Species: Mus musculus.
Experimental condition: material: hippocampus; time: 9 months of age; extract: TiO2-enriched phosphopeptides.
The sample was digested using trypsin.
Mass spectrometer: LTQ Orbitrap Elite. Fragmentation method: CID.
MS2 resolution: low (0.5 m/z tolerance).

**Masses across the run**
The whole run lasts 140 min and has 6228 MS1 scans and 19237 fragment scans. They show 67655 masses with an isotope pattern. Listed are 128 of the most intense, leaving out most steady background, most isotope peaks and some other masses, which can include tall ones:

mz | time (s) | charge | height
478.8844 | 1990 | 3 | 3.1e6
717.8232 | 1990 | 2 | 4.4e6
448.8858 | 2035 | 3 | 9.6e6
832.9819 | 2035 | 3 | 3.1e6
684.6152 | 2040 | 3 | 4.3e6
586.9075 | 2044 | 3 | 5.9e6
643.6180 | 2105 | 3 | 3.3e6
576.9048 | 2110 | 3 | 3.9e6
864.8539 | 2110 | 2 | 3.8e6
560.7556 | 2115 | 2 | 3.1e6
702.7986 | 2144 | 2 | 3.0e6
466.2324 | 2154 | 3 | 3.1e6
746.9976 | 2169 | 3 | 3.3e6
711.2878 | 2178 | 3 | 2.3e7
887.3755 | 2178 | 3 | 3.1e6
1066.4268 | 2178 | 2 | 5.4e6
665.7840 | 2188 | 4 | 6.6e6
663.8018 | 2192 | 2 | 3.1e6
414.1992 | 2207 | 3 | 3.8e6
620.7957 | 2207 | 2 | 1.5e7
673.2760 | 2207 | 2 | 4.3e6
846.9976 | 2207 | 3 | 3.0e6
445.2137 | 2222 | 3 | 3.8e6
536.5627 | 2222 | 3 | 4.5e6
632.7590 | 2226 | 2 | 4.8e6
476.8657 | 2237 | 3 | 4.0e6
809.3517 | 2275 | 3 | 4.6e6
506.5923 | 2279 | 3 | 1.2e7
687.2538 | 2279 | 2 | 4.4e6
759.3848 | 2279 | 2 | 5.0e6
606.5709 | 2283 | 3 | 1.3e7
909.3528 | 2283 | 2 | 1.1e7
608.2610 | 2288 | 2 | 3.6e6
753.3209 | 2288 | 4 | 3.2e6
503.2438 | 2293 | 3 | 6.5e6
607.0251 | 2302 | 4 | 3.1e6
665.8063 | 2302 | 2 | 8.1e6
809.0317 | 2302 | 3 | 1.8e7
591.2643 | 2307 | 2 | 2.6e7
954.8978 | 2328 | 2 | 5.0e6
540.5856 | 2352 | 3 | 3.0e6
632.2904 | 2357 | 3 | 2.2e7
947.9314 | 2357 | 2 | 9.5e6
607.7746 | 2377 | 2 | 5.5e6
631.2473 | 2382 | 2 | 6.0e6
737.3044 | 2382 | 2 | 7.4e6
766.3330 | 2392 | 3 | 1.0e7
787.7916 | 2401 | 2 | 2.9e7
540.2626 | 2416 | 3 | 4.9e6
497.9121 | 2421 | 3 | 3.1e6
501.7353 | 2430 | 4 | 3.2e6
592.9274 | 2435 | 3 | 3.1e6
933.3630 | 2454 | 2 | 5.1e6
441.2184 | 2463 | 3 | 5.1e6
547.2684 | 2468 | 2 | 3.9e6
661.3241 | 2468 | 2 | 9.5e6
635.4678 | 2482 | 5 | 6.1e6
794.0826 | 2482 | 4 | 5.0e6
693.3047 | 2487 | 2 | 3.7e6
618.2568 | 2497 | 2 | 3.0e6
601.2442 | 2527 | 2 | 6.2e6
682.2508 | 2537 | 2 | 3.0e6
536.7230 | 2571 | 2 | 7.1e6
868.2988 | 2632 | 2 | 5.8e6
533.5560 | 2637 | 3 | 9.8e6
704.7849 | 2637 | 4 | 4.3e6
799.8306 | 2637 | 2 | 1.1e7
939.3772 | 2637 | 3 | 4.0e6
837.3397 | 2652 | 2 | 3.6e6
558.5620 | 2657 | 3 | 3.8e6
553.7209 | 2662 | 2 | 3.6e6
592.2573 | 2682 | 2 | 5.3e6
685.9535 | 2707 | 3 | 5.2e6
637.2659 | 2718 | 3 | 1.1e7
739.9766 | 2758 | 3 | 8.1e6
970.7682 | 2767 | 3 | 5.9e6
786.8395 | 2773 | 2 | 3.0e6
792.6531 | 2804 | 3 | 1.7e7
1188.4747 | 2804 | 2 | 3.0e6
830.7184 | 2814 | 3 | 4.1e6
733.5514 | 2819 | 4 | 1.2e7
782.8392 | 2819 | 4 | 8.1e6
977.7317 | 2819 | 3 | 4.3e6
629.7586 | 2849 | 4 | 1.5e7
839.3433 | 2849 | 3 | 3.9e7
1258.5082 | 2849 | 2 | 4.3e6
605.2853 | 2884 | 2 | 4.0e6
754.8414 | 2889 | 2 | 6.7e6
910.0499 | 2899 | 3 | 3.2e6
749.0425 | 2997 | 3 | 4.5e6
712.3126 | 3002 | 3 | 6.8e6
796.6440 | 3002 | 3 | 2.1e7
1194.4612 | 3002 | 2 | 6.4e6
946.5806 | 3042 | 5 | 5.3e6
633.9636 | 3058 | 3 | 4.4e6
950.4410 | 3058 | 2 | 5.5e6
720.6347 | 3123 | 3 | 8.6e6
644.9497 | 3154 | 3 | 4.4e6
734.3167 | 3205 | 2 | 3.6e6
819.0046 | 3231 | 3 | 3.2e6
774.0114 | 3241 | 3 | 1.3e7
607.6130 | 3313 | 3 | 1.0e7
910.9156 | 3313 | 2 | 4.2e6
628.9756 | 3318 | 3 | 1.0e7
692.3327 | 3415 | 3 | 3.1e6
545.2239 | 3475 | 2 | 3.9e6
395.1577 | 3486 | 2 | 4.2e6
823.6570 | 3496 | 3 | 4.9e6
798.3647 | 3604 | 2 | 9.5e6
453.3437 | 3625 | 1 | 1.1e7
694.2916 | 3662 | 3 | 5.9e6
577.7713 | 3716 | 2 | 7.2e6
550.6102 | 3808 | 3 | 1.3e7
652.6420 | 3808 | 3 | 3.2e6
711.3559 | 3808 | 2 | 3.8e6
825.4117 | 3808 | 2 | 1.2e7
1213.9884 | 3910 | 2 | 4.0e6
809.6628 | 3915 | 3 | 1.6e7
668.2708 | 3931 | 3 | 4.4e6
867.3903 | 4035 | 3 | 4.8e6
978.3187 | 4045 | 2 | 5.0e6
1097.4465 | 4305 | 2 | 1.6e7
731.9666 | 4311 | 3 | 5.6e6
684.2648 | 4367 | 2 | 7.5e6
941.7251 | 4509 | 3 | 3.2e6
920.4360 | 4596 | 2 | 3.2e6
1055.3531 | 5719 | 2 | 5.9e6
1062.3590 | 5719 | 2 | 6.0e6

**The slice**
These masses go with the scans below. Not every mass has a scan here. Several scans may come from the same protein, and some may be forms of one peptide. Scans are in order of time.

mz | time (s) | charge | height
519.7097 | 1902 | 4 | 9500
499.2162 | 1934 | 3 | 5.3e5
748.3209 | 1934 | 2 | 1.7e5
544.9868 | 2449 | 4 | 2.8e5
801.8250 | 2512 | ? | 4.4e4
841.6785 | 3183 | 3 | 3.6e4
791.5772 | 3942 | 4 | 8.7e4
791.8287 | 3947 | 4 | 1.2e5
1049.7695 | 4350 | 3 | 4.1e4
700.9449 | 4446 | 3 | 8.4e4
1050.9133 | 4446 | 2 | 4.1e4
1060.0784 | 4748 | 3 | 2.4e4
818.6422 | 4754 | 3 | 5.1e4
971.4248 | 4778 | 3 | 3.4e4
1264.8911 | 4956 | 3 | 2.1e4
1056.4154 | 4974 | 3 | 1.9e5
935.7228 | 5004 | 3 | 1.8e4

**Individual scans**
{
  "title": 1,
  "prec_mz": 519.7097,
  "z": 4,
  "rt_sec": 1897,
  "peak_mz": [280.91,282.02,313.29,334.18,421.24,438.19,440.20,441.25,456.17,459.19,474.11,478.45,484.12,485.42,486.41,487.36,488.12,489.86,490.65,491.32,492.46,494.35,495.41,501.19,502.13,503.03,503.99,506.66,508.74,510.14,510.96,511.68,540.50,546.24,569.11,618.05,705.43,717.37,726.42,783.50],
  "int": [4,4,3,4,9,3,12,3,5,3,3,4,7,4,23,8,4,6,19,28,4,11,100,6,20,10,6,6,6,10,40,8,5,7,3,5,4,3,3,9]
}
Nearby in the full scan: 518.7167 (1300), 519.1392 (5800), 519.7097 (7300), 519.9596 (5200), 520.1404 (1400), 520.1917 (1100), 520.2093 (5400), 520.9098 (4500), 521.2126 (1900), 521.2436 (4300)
Putative peptide: GNKHDDGTQS(ph)DSENAGAHR
P(correct): 60%
Runners-up: GNKHDDGT(ph)QSDSENAGAHR 30%
Too few site-determining ions to place the modification firmly.
Protein: Centrosomal protein of 170 kDa (Cep170, Q6A065)
Fragment assignments for the first candidate: parent-H3PO4 4+ at 495.41; y5 at 510.96; y4 at 440.20; y5-NH3 at 494.35; y8 2+ at 421.24; b14 2+ at 783.50; b10-H3PO4 2+ at 511.68; y13 2+ at 705.43; b13 2+ at 726.42; y4 isotope at 441.25; b11-H3PO4 2+ at 569.11

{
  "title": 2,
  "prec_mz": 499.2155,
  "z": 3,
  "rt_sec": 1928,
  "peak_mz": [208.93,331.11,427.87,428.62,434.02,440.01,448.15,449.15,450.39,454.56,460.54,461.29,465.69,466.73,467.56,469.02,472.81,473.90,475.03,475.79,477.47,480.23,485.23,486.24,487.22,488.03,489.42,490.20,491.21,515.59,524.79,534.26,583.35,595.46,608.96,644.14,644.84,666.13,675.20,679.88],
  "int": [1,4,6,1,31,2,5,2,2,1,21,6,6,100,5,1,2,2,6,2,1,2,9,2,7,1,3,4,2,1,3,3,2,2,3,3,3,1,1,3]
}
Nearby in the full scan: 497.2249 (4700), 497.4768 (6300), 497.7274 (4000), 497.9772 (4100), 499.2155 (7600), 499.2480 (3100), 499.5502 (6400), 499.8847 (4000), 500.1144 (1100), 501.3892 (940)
Putative peptide: HAAPAPS(ph)AKSS(ph)PSK
P(correct): 80%
Runners-up: HAAPAPS(ph)AKS(ph)SPSK 10%; HAAPAPSAKS(ph)S(ph)PSK 10%
Too few site-determining ions to place the modification firmly.
Protein: Dihydropyrimidinase-related protein 1 (Crmp1, P97427)
Fragment assignments for the first candidate: parent-H3PO4 3+ at 466.73; y5-H3PO4 at 487.22; b5 at 448.15; y3 at 331.11; y13 2+ at 679.88; b11-H3PO4 2+ at 534.26; y9 2+ at 524.79; y11 2+ at 608.96; b5 isotope at 449.15; y5-H3PO4 isotope at 488.03

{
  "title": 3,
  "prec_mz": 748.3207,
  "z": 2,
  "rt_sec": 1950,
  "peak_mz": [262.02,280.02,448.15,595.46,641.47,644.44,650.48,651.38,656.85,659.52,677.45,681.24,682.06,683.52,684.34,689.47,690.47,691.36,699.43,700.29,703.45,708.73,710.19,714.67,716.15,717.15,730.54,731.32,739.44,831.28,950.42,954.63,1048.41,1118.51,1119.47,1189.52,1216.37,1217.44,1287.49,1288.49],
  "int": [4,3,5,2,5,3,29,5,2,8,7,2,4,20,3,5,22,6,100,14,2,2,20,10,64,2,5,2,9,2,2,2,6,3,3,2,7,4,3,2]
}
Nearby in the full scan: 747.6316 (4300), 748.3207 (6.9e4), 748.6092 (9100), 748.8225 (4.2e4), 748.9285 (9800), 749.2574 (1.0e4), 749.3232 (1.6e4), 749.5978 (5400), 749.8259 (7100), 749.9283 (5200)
Putative peptide: HAAPAPSAKS(ph)S(ph)PSK
P(correct): 40%
Runners-up: HAAPAPSAKSS(ph)PS(ph)K 30%; HAAPAPSAKS(ph)SPS(ph)K 10%
Too few site-determining ions to place the modification firmly.
Protein: Dihydropyrimidinase-related protein 1 (Crmp1, P97427)
Fragment assignments for the first candidate: parent-H3PO4 2+ at 699.43; parent-H2O 2+ at 739.44; y11 at 1216.37; y9 at 1048.41; b5 at 448.15; y11 isotope at 1217.44; b3-H2O at 262.02; y11-H3PO4 at 1118.51; y12 2+ at 644.44; b3 at 280.02; y12 at 1287.49; y12 isotope at 1288.49; y12-H3PO4 2+ at 595.46; y12-H3PO4 at 1189.52; b9 at 831.28; y9-H3PO4 at 950.42

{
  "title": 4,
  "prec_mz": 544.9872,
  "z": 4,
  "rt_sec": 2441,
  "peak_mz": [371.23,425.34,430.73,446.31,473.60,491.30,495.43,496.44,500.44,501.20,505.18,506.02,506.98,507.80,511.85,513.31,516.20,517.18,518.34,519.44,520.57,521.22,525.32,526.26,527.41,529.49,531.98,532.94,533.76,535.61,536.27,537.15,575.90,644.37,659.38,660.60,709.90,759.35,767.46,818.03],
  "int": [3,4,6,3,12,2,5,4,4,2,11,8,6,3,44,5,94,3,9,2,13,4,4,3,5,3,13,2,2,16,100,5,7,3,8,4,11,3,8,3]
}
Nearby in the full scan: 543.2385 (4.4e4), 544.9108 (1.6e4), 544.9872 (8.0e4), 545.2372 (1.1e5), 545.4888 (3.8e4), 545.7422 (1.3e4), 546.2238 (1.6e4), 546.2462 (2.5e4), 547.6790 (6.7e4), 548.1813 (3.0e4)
Putative peptide: REEQTDTS(ph)DGESVTHHIR
P(correct): 45%
Runners-up: REEQTDTSDGES(ph)VTHHIR 25%; REEQTDTSDGESVT(ph)HHIR 10%; REEQTDT(ph)SDGESVTHHIR 5%
Too few site-determining ions to place the modification firmly.
Protein: Guanine nucleotide-binding protein-like 1 (Gnl1, P36916)
Fragment assignments for the first candidate: y13 3+ at 511.85; parent-H3PO4 4+ at 520.57; y12 3+ at 473.60; y12 2+ at 709.90; y9 2+ at 518.34; y11 2+ or b12-H3PO4 2+ at 659.38; y13 2+ at 767.46; y10 2+ at 575.90; b5 at 644.37; y14 2+ at 818.03

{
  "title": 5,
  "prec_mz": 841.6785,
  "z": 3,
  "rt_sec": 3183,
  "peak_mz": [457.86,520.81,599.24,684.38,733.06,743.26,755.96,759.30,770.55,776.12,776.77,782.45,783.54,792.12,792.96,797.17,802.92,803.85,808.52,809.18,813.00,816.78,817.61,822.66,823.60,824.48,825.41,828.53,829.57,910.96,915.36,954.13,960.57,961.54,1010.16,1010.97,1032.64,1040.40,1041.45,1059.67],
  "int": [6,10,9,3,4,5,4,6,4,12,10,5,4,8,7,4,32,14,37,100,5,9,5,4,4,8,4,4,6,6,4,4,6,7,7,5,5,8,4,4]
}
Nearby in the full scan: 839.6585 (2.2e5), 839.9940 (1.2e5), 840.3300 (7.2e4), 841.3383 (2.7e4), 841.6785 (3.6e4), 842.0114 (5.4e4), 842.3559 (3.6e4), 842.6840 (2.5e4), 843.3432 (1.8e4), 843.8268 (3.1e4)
Putative peptide: SS(ph)PVNNHSSPSQT(ph)PALC(cam)PPETR
P(correct): 15%
Runners-up: SS(ph)PVNNHSS(ph)PSQTPALC(cam)PPETR 15%; SSPVNNHSS(ph)PSQT(ph)PALC(cam)PPETR 15%; S(ph)SPVNNHSSPSQT(ph)PALC(cam)PPETR 10%
Too few site-determining ions to place the modification firmly.
Protein: Centrosomal protein of 170 kDa (Cep170, Q6A065), if the peptide is right
Fragment assignments for the first candidate: parent-H3PO4 3+ at 809.18; y9 2+ at 520.81; y5 at 599.24; y9 at 1040.40; y6 at 759.30; y9 isotope at 1041.45

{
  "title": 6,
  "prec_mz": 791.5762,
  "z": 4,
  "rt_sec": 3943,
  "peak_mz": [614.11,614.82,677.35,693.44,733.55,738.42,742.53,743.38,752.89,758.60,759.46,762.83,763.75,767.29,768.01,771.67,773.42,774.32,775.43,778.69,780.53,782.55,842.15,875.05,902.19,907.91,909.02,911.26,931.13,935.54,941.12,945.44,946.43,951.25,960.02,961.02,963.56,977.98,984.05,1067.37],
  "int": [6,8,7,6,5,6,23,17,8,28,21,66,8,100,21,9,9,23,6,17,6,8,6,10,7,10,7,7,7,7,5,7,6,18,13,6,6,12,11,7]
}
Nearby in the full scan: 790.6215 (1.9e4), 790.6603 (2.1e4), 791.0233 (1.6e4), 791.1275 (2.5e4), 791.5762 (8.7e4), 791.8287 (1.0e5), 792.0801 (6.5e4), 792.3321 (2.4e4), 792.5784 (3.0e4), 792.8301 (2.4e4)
Putative peptide: DNDDDQS(ph)DKGTYTIELENPNSEEVEAR
P(correct): 30%
Runners-up: DNDDDQSDKGTY(ph)TIELENPNSEEVEAR 25%; DNDDDQSDKGT(ph)YTIELENPNSEEVEAR 15%; DNDDDQSDKGTYTIELENPNS(ph)EEVEAR 10%
Too few site-determining ions to place the modification firmly.
Protein: Centrosomal protein of 170 kDa (Cep170, Q6A065), if the peptide is right
Fragment assignments for the first candidate: parent-H3PO4 4+ at 767.29; y13 2+ at 758.60

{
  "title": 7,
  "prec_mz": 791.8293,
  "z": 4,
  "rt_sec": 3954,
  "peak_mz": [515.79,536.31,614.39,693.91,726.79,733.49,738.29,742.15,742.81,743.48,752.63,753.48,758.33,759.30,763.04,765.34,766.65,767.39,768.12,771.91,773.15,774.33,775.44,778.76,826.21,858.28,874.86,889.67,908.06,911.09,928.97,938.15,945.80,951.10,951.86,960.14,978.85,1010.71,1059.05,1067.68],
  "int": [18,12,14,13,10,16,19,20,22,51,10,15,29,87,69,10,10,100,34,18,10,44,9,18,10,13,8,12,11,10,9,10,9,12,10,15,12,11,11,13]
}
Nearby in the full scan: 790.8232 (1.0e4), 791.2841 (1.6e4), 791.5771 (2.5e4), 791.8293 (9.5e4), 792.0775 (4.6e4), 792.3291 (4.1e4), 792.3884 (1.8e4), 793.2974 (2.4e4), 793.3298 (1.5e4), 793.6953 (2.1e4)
Putative peptide: DNDDDQSDKGTY(ph)TIELENPNSEEVEAR as its M+1 isotope
P(correct): 30%
Runners-up: DNDDDQS(ph)DKGTYTIELENPNSEEVEAR as its M+1 isotope 25%; DNDDDQSDKGT(ph)YTIELENPNSEEVEAR as its M+1 isotope 10%; DNDDDQSDKGTYT(ph)IELENPNSEEVEAR as its M+1 isotope 5%
Too few site-determining ions to place the modification firmly.
Protein: Centrosomal protein of 170 kDa (Cep170, Q6A065), if the peptide is right
Fragment assignments for the first candidate: b13-H2O 2+ at 759.30; b13 2+ at 768.12; y13 2+ at 758.33; y9 2+ at 515.79; y12 2+ at 693.91; b18 2+ at 1067.68; b15 2+ at 889.67; b17 2+ at 1010.71; b16 2+ at 945.80

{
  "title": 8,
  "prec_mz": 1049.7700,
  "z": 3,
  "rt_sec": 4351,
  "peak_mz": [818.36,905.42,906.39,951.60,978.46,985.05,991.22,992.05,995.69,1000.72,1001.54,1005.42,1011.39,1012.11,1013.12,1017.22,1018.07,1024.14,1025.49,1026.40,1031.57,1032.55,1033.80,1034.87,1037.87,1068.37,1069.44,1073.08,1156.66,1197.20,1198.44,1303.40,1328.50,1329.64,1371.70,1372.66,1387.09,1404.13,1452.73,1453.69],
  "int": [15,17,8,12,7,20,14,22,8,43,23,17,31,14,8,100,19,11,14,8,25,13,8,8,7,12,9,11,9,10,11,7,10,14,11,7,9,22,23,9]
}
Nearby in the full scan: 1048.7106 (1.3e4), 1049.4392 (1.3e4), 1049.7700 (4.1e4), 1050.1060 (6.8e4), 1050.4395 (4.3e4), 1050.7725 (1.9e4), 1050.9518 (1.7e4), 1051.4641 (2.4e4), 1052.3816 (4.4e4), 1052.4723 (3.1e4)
Putative peptide: LEETEVRS(ph)VAS(ph)NQSEMEYSSLQDMPK
P(correct): 25%
Runners-up: LEETEVRS(ph)VASNQS(ph)EMEYSSLQDMPK 20%; LEET(ph)EVRSVAS(ph)NQSEMEYSSLQDMPK 15%; LEET(ph)EVRSVASNQS(ph)EMEYSSLQDMPK 15%
Too few site-determining ions to place the modification firmly.
Protein: Cell cycle and apoptosis regulator protein 2 (Ccar2, Q8VDP4), if the peptide is right
Fragment assignments for the first candidate: parent-H3PO4 3+ at 1017.22; b17-H2O 2+ at 1031.57; b24 2+ at 1452.73; y8 at 905.42; y7 at 818.36; b9-H3PO4 at 1025.49; b22 2+ at 1329.64; y9 at 1068.37; b18-H3PO4 2+ at 1073.08; y11 at 1328.50; b23 2+ at 1387.09; y9 isotope at 1069.44; b9-H3PO4 isotope at 1026.40; y8 isotope at 906.39

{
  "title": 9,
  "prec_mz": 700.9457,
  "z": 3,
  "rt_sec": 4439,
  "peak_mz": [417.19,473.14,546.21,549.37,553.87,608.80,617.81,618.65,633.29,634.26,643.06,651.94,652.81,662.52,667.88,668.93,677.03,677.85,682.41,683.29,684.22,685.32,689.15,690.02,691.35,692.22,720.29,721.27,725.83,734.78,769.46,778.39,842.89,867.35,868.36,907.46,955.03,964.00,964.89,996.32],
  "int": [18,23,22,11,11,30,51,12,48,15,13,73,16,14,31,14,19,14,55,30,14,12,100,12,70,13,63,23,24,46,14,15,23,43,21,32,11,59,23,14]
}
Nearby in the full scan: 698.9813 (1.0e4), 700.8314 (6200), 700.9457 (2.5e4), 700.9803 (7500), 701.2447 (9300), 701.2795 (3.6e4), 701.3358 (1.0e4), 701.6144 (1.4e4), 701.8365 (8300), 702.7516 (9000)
Putative peptide: GHS(ph)PEDDWTEFSSEEIR
P(correct): 90%
Runners-up: GHSPEDDWT(ph)EFSSEEIR 5%
Too few site-determining ions to place the modification firmly.
Protein: 480-kDa ankyrinG (Ank3, W6PPR4)
Fragment assignments for the first candidate: b11 2+ at 691.35; y6 at 720.29; b16 2+ at 964.00; b10 2+ at 617.81; y5 at 633.29; b12 2+ at 734.78; y7 at 867.35; b15 2+ at 907.46; parent-H3PO4 3+ at 667.88; b10-H2O 2+ at 608.80; b12-H2O 2+ at 725.83; b14 2+ at 842.89; y6 isotope at 721.27; y4 at 546.21; y7 isotope at 868.36; y3 at 417.19; b13 2+ at 778.39; y5 isotope at 634.26; y8 at 996.32; b13-H2O 2+ at 769.46; b16-H2O 2+ at 955.03; y9 2+ at 549.37

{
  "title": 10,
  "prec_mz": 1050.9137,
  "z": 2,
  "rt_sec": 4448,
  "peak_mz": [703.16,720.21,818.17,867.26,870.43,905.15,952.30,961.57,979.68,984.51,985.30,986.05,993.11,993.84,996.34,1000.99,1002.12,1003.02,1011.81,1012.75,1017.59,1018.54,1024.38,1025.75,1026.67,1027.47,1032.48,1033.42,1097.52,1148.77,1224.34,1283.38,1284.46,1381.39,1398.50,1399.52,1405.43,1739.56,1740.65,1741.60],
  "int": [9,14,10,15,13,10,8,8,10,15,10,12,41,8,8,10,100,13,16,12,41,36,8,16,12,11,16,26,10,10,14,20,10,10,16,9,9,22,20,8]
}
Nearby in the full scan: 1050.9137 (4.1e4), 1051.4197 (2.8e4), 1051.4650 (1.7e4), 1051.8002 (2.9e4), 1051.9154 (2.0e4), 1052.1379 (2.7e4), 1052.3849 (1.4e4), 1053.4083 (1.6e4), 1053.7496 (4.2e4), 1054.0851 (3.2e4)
The same neutral mass as scan 9, in a different charge state and at about the same time. The peaks in common include that scan's y6, y7 and y8.
Putative peptide: GHS(ph)PEDDWTEFSSEEIR
P(correct): 99%
Protein: 480-kDa ankyrinG (Ank3, W6PPR4)
Fragment assignments: parent-H3PO4 2+ at 1002.12; y14 at 1739.56; y14 isotope at 1740.65; b11-H3PO4 or y10 at 1283.38; y11 at 1398.50; y7 at 867.26; y6 at 720.21; y14 2+ at 870.43; y9 at 1097.52; b11 at 1381.39; b7 at 818.17; b6 or y6-NH3 at 703.16; y11 isotope at 1399.52; y8 at 996.34

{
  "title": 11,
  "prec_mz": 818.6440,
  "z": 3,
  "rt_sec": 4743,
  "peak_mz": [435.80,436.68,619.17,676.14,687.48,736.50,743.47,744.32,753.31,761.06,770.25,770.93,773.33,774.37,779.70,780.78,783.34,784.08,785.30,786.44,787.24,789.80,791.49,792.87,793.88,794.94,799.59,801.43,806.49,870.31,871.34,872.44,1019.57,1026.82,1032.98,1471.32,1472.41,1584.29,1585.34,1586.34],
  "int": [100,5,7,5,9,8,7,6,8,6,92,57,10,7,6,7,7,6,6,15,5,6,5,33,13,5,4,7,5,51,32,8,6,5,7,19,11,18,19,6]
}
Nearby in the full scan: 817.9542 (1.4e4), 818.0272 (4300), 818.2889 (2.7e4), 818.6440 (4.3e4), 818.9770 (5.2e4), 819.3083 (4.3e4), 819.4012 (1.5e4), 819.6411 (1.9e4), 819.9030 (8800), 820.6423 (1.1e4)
Putative peptide: YAGLDDT(ph)DS(ph)EDELPPGWEER
P(correct): 75%
Runners-up: Y(ph)AGLDDTDS(ph)EDELPPGWEER 10%; Y(ph)AGLDDT(ph)DSEDELPPGWEER 5%
Too few site-determining ions to place the modification firmly.
Protein: WW domain-containing oxidoreductase (Wwox, Q91WL8)
Fragment assignments for the first candidate: y7 2+ at 435.80; y13-H3PO4 2+ at 770.93; y7 at 870.31; b13 2+ at 792.87; y7 isotope at 871.34; b12 at 1471.32; b13 isotope at 1585.34; b13 at 1584.29; parent-H3PO4 3+ at 786.44; b12 isotope at 1472.41; y6 at 773.33; b12-H3PO4 2+ at 687.48; b12 2+ at 736.50; y12-H2O 2+ at 753.31; y17-H3PO4 2+ at 1032.98; y4 at 619.17; y5 at 676.14; b18-H3PO4 2+ at 1026.82

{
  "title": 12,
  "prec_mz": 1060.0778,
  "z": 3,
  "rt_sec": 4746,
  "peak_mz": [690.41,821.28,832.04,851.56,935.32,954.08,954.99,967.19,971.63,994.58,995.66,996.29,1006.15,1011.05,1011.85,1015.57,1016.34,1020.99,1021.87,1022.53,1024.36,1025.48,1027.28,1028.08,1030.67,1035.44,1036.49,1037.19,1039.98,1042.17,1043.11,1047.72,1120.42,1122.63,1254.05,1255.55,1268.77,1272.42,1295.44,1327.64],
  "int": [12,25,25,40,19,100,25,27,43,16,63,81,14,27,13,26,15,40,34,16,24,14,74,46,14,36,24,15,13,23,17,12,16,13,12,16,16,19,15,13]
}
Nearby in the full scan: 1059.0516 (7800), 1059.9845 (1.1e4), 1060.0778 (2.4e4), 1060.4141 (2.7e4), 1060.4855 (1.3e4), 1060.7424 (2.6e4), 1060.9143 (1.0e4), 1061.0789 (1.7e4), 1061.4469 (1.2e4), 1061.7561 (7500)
Putative peptide: not identified

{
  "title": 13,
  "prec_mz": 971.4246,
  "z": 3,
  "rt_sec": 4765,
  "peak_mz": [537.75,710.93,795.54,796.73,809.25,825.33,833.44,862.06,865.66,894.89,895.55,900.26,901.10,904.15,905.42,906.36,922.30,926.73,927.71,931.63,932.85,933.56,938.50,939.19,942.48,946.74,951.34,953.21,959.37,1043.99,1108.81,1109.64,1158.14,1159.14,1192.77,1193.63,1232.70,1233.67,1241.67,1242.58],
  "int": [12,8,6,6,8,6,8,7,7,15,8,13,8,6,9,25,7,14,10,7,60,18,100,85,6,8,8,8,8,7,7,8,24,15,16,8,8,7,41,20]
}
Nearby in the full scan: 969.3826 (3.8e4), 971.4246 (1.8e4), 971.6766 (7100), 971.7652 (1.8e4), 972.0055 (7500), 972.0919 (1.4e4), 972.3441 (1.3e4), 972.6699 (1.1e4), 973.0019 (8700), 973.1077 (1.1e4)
Putative peptide: DNSIS(ph)PES(ph)DVDTASTISLVTGETERK as its M+1 isotope
P(correct): 45%
Runners-up: DNSIS(ph)PESDVDTASTISLVTGET(ph)ERK as its M+1 isotope 10%; DNSIS(ph)PESDVDTASTISLVT(ph)GETERK as its M+1 isotope 10%; DNSIS(ph)PESDVDT(ph)ASTISLVTGETERK as its M+1 isotope 5%
Too few site-determining ions to place the modification firmly.
Protein: Centrosomal protein of 170 kDa (Cep170, Q6A065), if the peptide is right
Fragment assignments for the first candidate: parent-H3PO4 3+ at 938.50; y25 3+ at 932.85; y22 2+ at 1241.67; y21 2+ at 1158.14; y22-H3PO4 2+ at 1192.77; y24 3+ or y17-H2O 2+ at 894.89; y13 2+ or b12 2+ at 710.93; y11 at 1232.70; y20 2+ at 1109.64; y11 isotope at 1233.67; y17 2+ at 904.15

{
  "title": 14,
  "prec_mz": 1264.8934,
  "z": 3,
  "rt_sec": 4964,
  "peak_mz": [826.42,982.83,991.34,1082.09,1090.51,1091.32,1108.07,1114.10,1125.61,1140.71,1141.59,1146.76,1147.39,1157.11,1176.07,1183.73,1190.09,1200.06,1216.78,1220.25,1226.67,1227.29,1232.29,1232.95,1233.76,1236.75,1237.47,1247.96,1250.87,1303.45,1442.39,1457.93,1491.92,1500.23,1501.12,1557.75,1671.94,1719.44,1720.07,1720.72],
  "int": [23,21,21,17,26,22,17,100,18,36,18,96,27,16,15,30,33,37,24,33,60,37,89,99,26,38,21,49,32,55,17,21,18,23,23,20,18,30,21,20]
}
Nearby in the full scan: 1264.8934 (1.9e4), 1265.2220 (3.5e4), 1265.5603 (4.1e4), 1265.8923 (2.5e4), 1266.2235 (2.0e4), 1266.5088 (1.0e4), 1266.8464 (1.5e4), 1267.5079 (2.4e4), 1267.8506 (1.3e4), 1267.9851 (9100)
Putative peptide: LLEPLDLSGGDEDEGEAAGGPRGDNAS(ph)PS(ph)PSGTPLVR
P(correct): 60%
Runners-up: LLEPLDLSGGDEDEGEAAGGPRGDNAS(ph)PSPSGT(ph)PLVR 15%; LLEPLDLS(ph)GGDEDEGEAAGGPRGDNASPS(ph)PSGTPLVR 5%; LLEPLDLSGGDEDEGEAAGGPRGDNAS(ph)PSPS(ph)GTPLVR 5%
Too few site-determining ions to place the modification firmly.
Protein: Superkiller complex protein 2 (Skic2, Q6NZR5)
Fragment assignments for the first candidate: y33 3+ or y34-H3PO4 3+ at 1114.10; parent-H3PO4 3+ at 1232.29; b27-H3PO4 2+ at 1303.45; y36 3+ at 1227.29; y24 2+ at 1220.25; y34 2+ at 1719.44; y10 at 1090.51; y30 2+ at 1500.23; y8 at 826.42; y10 isotope at 1091.32; y19 2+ at 991.34; y14 at 1557.75; y13 at 1442.39; b24 2+ at 1176.07

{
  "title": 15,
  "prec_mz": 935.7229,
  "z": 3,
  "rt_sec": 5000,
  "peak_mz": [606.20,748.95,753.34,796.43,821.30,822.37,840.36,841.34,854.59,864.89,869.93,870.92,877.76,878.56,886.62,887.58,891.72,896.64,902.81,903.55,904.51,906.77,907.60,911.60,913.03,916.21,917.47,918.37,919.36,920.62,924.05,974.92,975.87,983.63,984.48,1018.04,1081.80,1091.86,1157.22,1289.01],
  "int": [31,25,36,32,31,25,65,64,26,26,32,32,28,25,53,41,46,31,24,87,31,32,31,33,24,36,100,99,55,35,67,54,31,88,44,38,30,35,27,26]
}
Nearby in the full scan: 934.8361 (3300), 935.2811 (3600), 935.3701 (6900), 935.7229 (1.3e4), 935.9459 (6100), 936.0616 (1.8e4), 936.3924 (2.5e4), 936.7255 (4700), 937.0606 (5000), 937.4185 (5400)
Putative peptide: QPPS(ph)PQGS(ph)PEDDTLEQVSFLDSSGK
P(correct): 50%
Protein: 480-kDa ankyrinG (Ank3, W6PPR4), if the peptide is right
Fragment assignments: b17 2+ at 983.63; parent-H3PO4 3+ at 903.55; y8 at 840.36; y7 at 753.34; b15 2+ at 869.93; y15 2+ or b15-H3PO4 2+ at 821.30; y6 at 606.20; b20 2+ at 1157.22; b13 2+ at 748.95

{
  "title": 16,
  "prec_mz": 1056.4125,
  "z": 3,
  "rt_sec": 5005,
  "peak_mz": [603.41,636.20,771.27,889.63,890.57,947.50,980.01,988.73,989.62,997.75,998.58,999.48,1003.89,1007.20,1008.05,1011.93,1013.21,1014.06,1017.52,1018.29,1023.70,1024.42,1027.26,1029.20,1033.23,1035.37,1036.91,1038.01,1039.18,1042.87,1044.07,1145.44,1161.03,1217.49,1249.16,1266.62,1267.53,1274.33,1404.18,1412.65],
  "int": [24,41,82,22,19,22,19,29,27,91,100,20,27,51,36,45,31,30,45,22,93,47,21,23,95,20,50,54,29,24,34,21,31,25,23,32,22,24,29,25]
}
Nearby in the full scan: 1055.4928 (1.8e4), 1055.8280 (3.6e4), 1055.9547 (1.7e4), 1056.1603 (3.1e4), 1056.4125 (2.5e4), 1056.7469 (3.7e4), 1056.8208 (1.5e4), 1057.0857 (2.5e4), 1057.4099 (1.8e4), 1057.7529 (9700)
Putative peptide: MNVPETM(ox)NEVLDMS(ph)DDEGEDAITGDTDK
P(correct): 20%
Runners-up: M(ox)NVPETMNEVLDMS(ph)DDEGEDAITGDTDK 20%; MNVPETMNEVLDM(ox)S(ph)DDEGEDAITGDTDK 15%
Too few site-determining ions to place the modification firmly.
Protein: a variant or close relative of 480-kDa ankyrinG (Ank3, W6PPR4), if the peptide is right
Fragment assignments for the first candidate: y6 at 636.20; b22 2+ at 1266.62; b21-H3PO4 2+ at 1161.03; y18 2+ or b18-H3PO4 2+ at 1003.89; b22-H3PO4 2+ at 1217.49; b11 at 1274.33; y17 2+ at 947.50; y16 2+ at 889.63

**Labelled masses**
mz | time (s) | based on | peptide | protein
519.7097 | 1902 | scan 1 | GNKHDDGTQS(ph)DSENAGAHR (site uncertain) | Cep170
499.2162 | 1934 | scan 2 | HAAPAPS(ph)AKSS(ph)PSK (site uncertain) | Crmp1
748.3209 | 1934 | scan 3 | HAAPAPSAKS(ph)S(ph)PSK (site uncertain) | Crmp1
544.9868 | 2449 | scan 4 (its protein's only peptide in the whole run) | REEQTDTS(ph)DGESVTHHIR (site uncertain) | Gnl1 (rests on one peptide)
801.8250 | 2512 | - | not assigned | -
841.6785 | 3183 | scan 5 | SS(ph)PVNNHSSPSQT(ph)PALC(cam)PPETR (only a guess) | Cep170, if the peptide is right
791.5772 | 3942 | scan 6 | DNDDDQS(ph)DKGTYTIELENPNSEEVEAR (only a guess) | Cep170, if the peptide is right
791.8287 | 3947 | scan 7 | DNDDDQSDKGTY(ph)TIELENPNSEEVEAR as its M+1 isotope (only a guess) | Cep170, if the peptide is right
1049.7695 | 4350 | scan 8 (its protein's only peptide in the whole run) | LEETEVRS(ph)VAS(ph)NQSEMEYSSLQDMPK (only a guess) | Ccar2, if the peptide is right (rests on one peptide)
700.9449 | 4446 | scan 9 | GHS(ph)PEDDWTEFSSEEIR (site uncertain) | Ank3
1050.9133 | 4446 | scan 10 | GHS(ph)PEDDWTEFSSEEIR | Ank3
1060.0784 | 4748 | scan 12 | not assigned | -
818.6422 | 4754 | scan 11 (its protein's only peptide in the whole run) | YAGLDDT(ph)DS(ph)EDELPPGWEER (site uncertain) | Wwox (rests on one peptide)
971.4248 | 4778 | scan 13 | DNSIS(ph)PES(ph)DVDTASTISLVTGETERK as its M+1 isotope (only a guess) | Cep170, if the peptide is right
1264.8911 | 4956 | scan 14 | LLEPLDLSGGDEDEGEAAGGPRGDNAS(ph)PS(ph)PSGTPLVR (site uncertain) | Skic2
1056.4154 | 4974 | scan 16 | MNVPETM(ox)NEVLDMS(ph)DDEGEDAITGDTDK (only a guess) | a variant or close relative of Ank3, if the peptide is right
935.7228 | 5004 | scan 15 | QPPS(ph)PQGS(ph)PEDDTLEQVSFLDSSGK (uncertain) | Ank3, if the peptide is right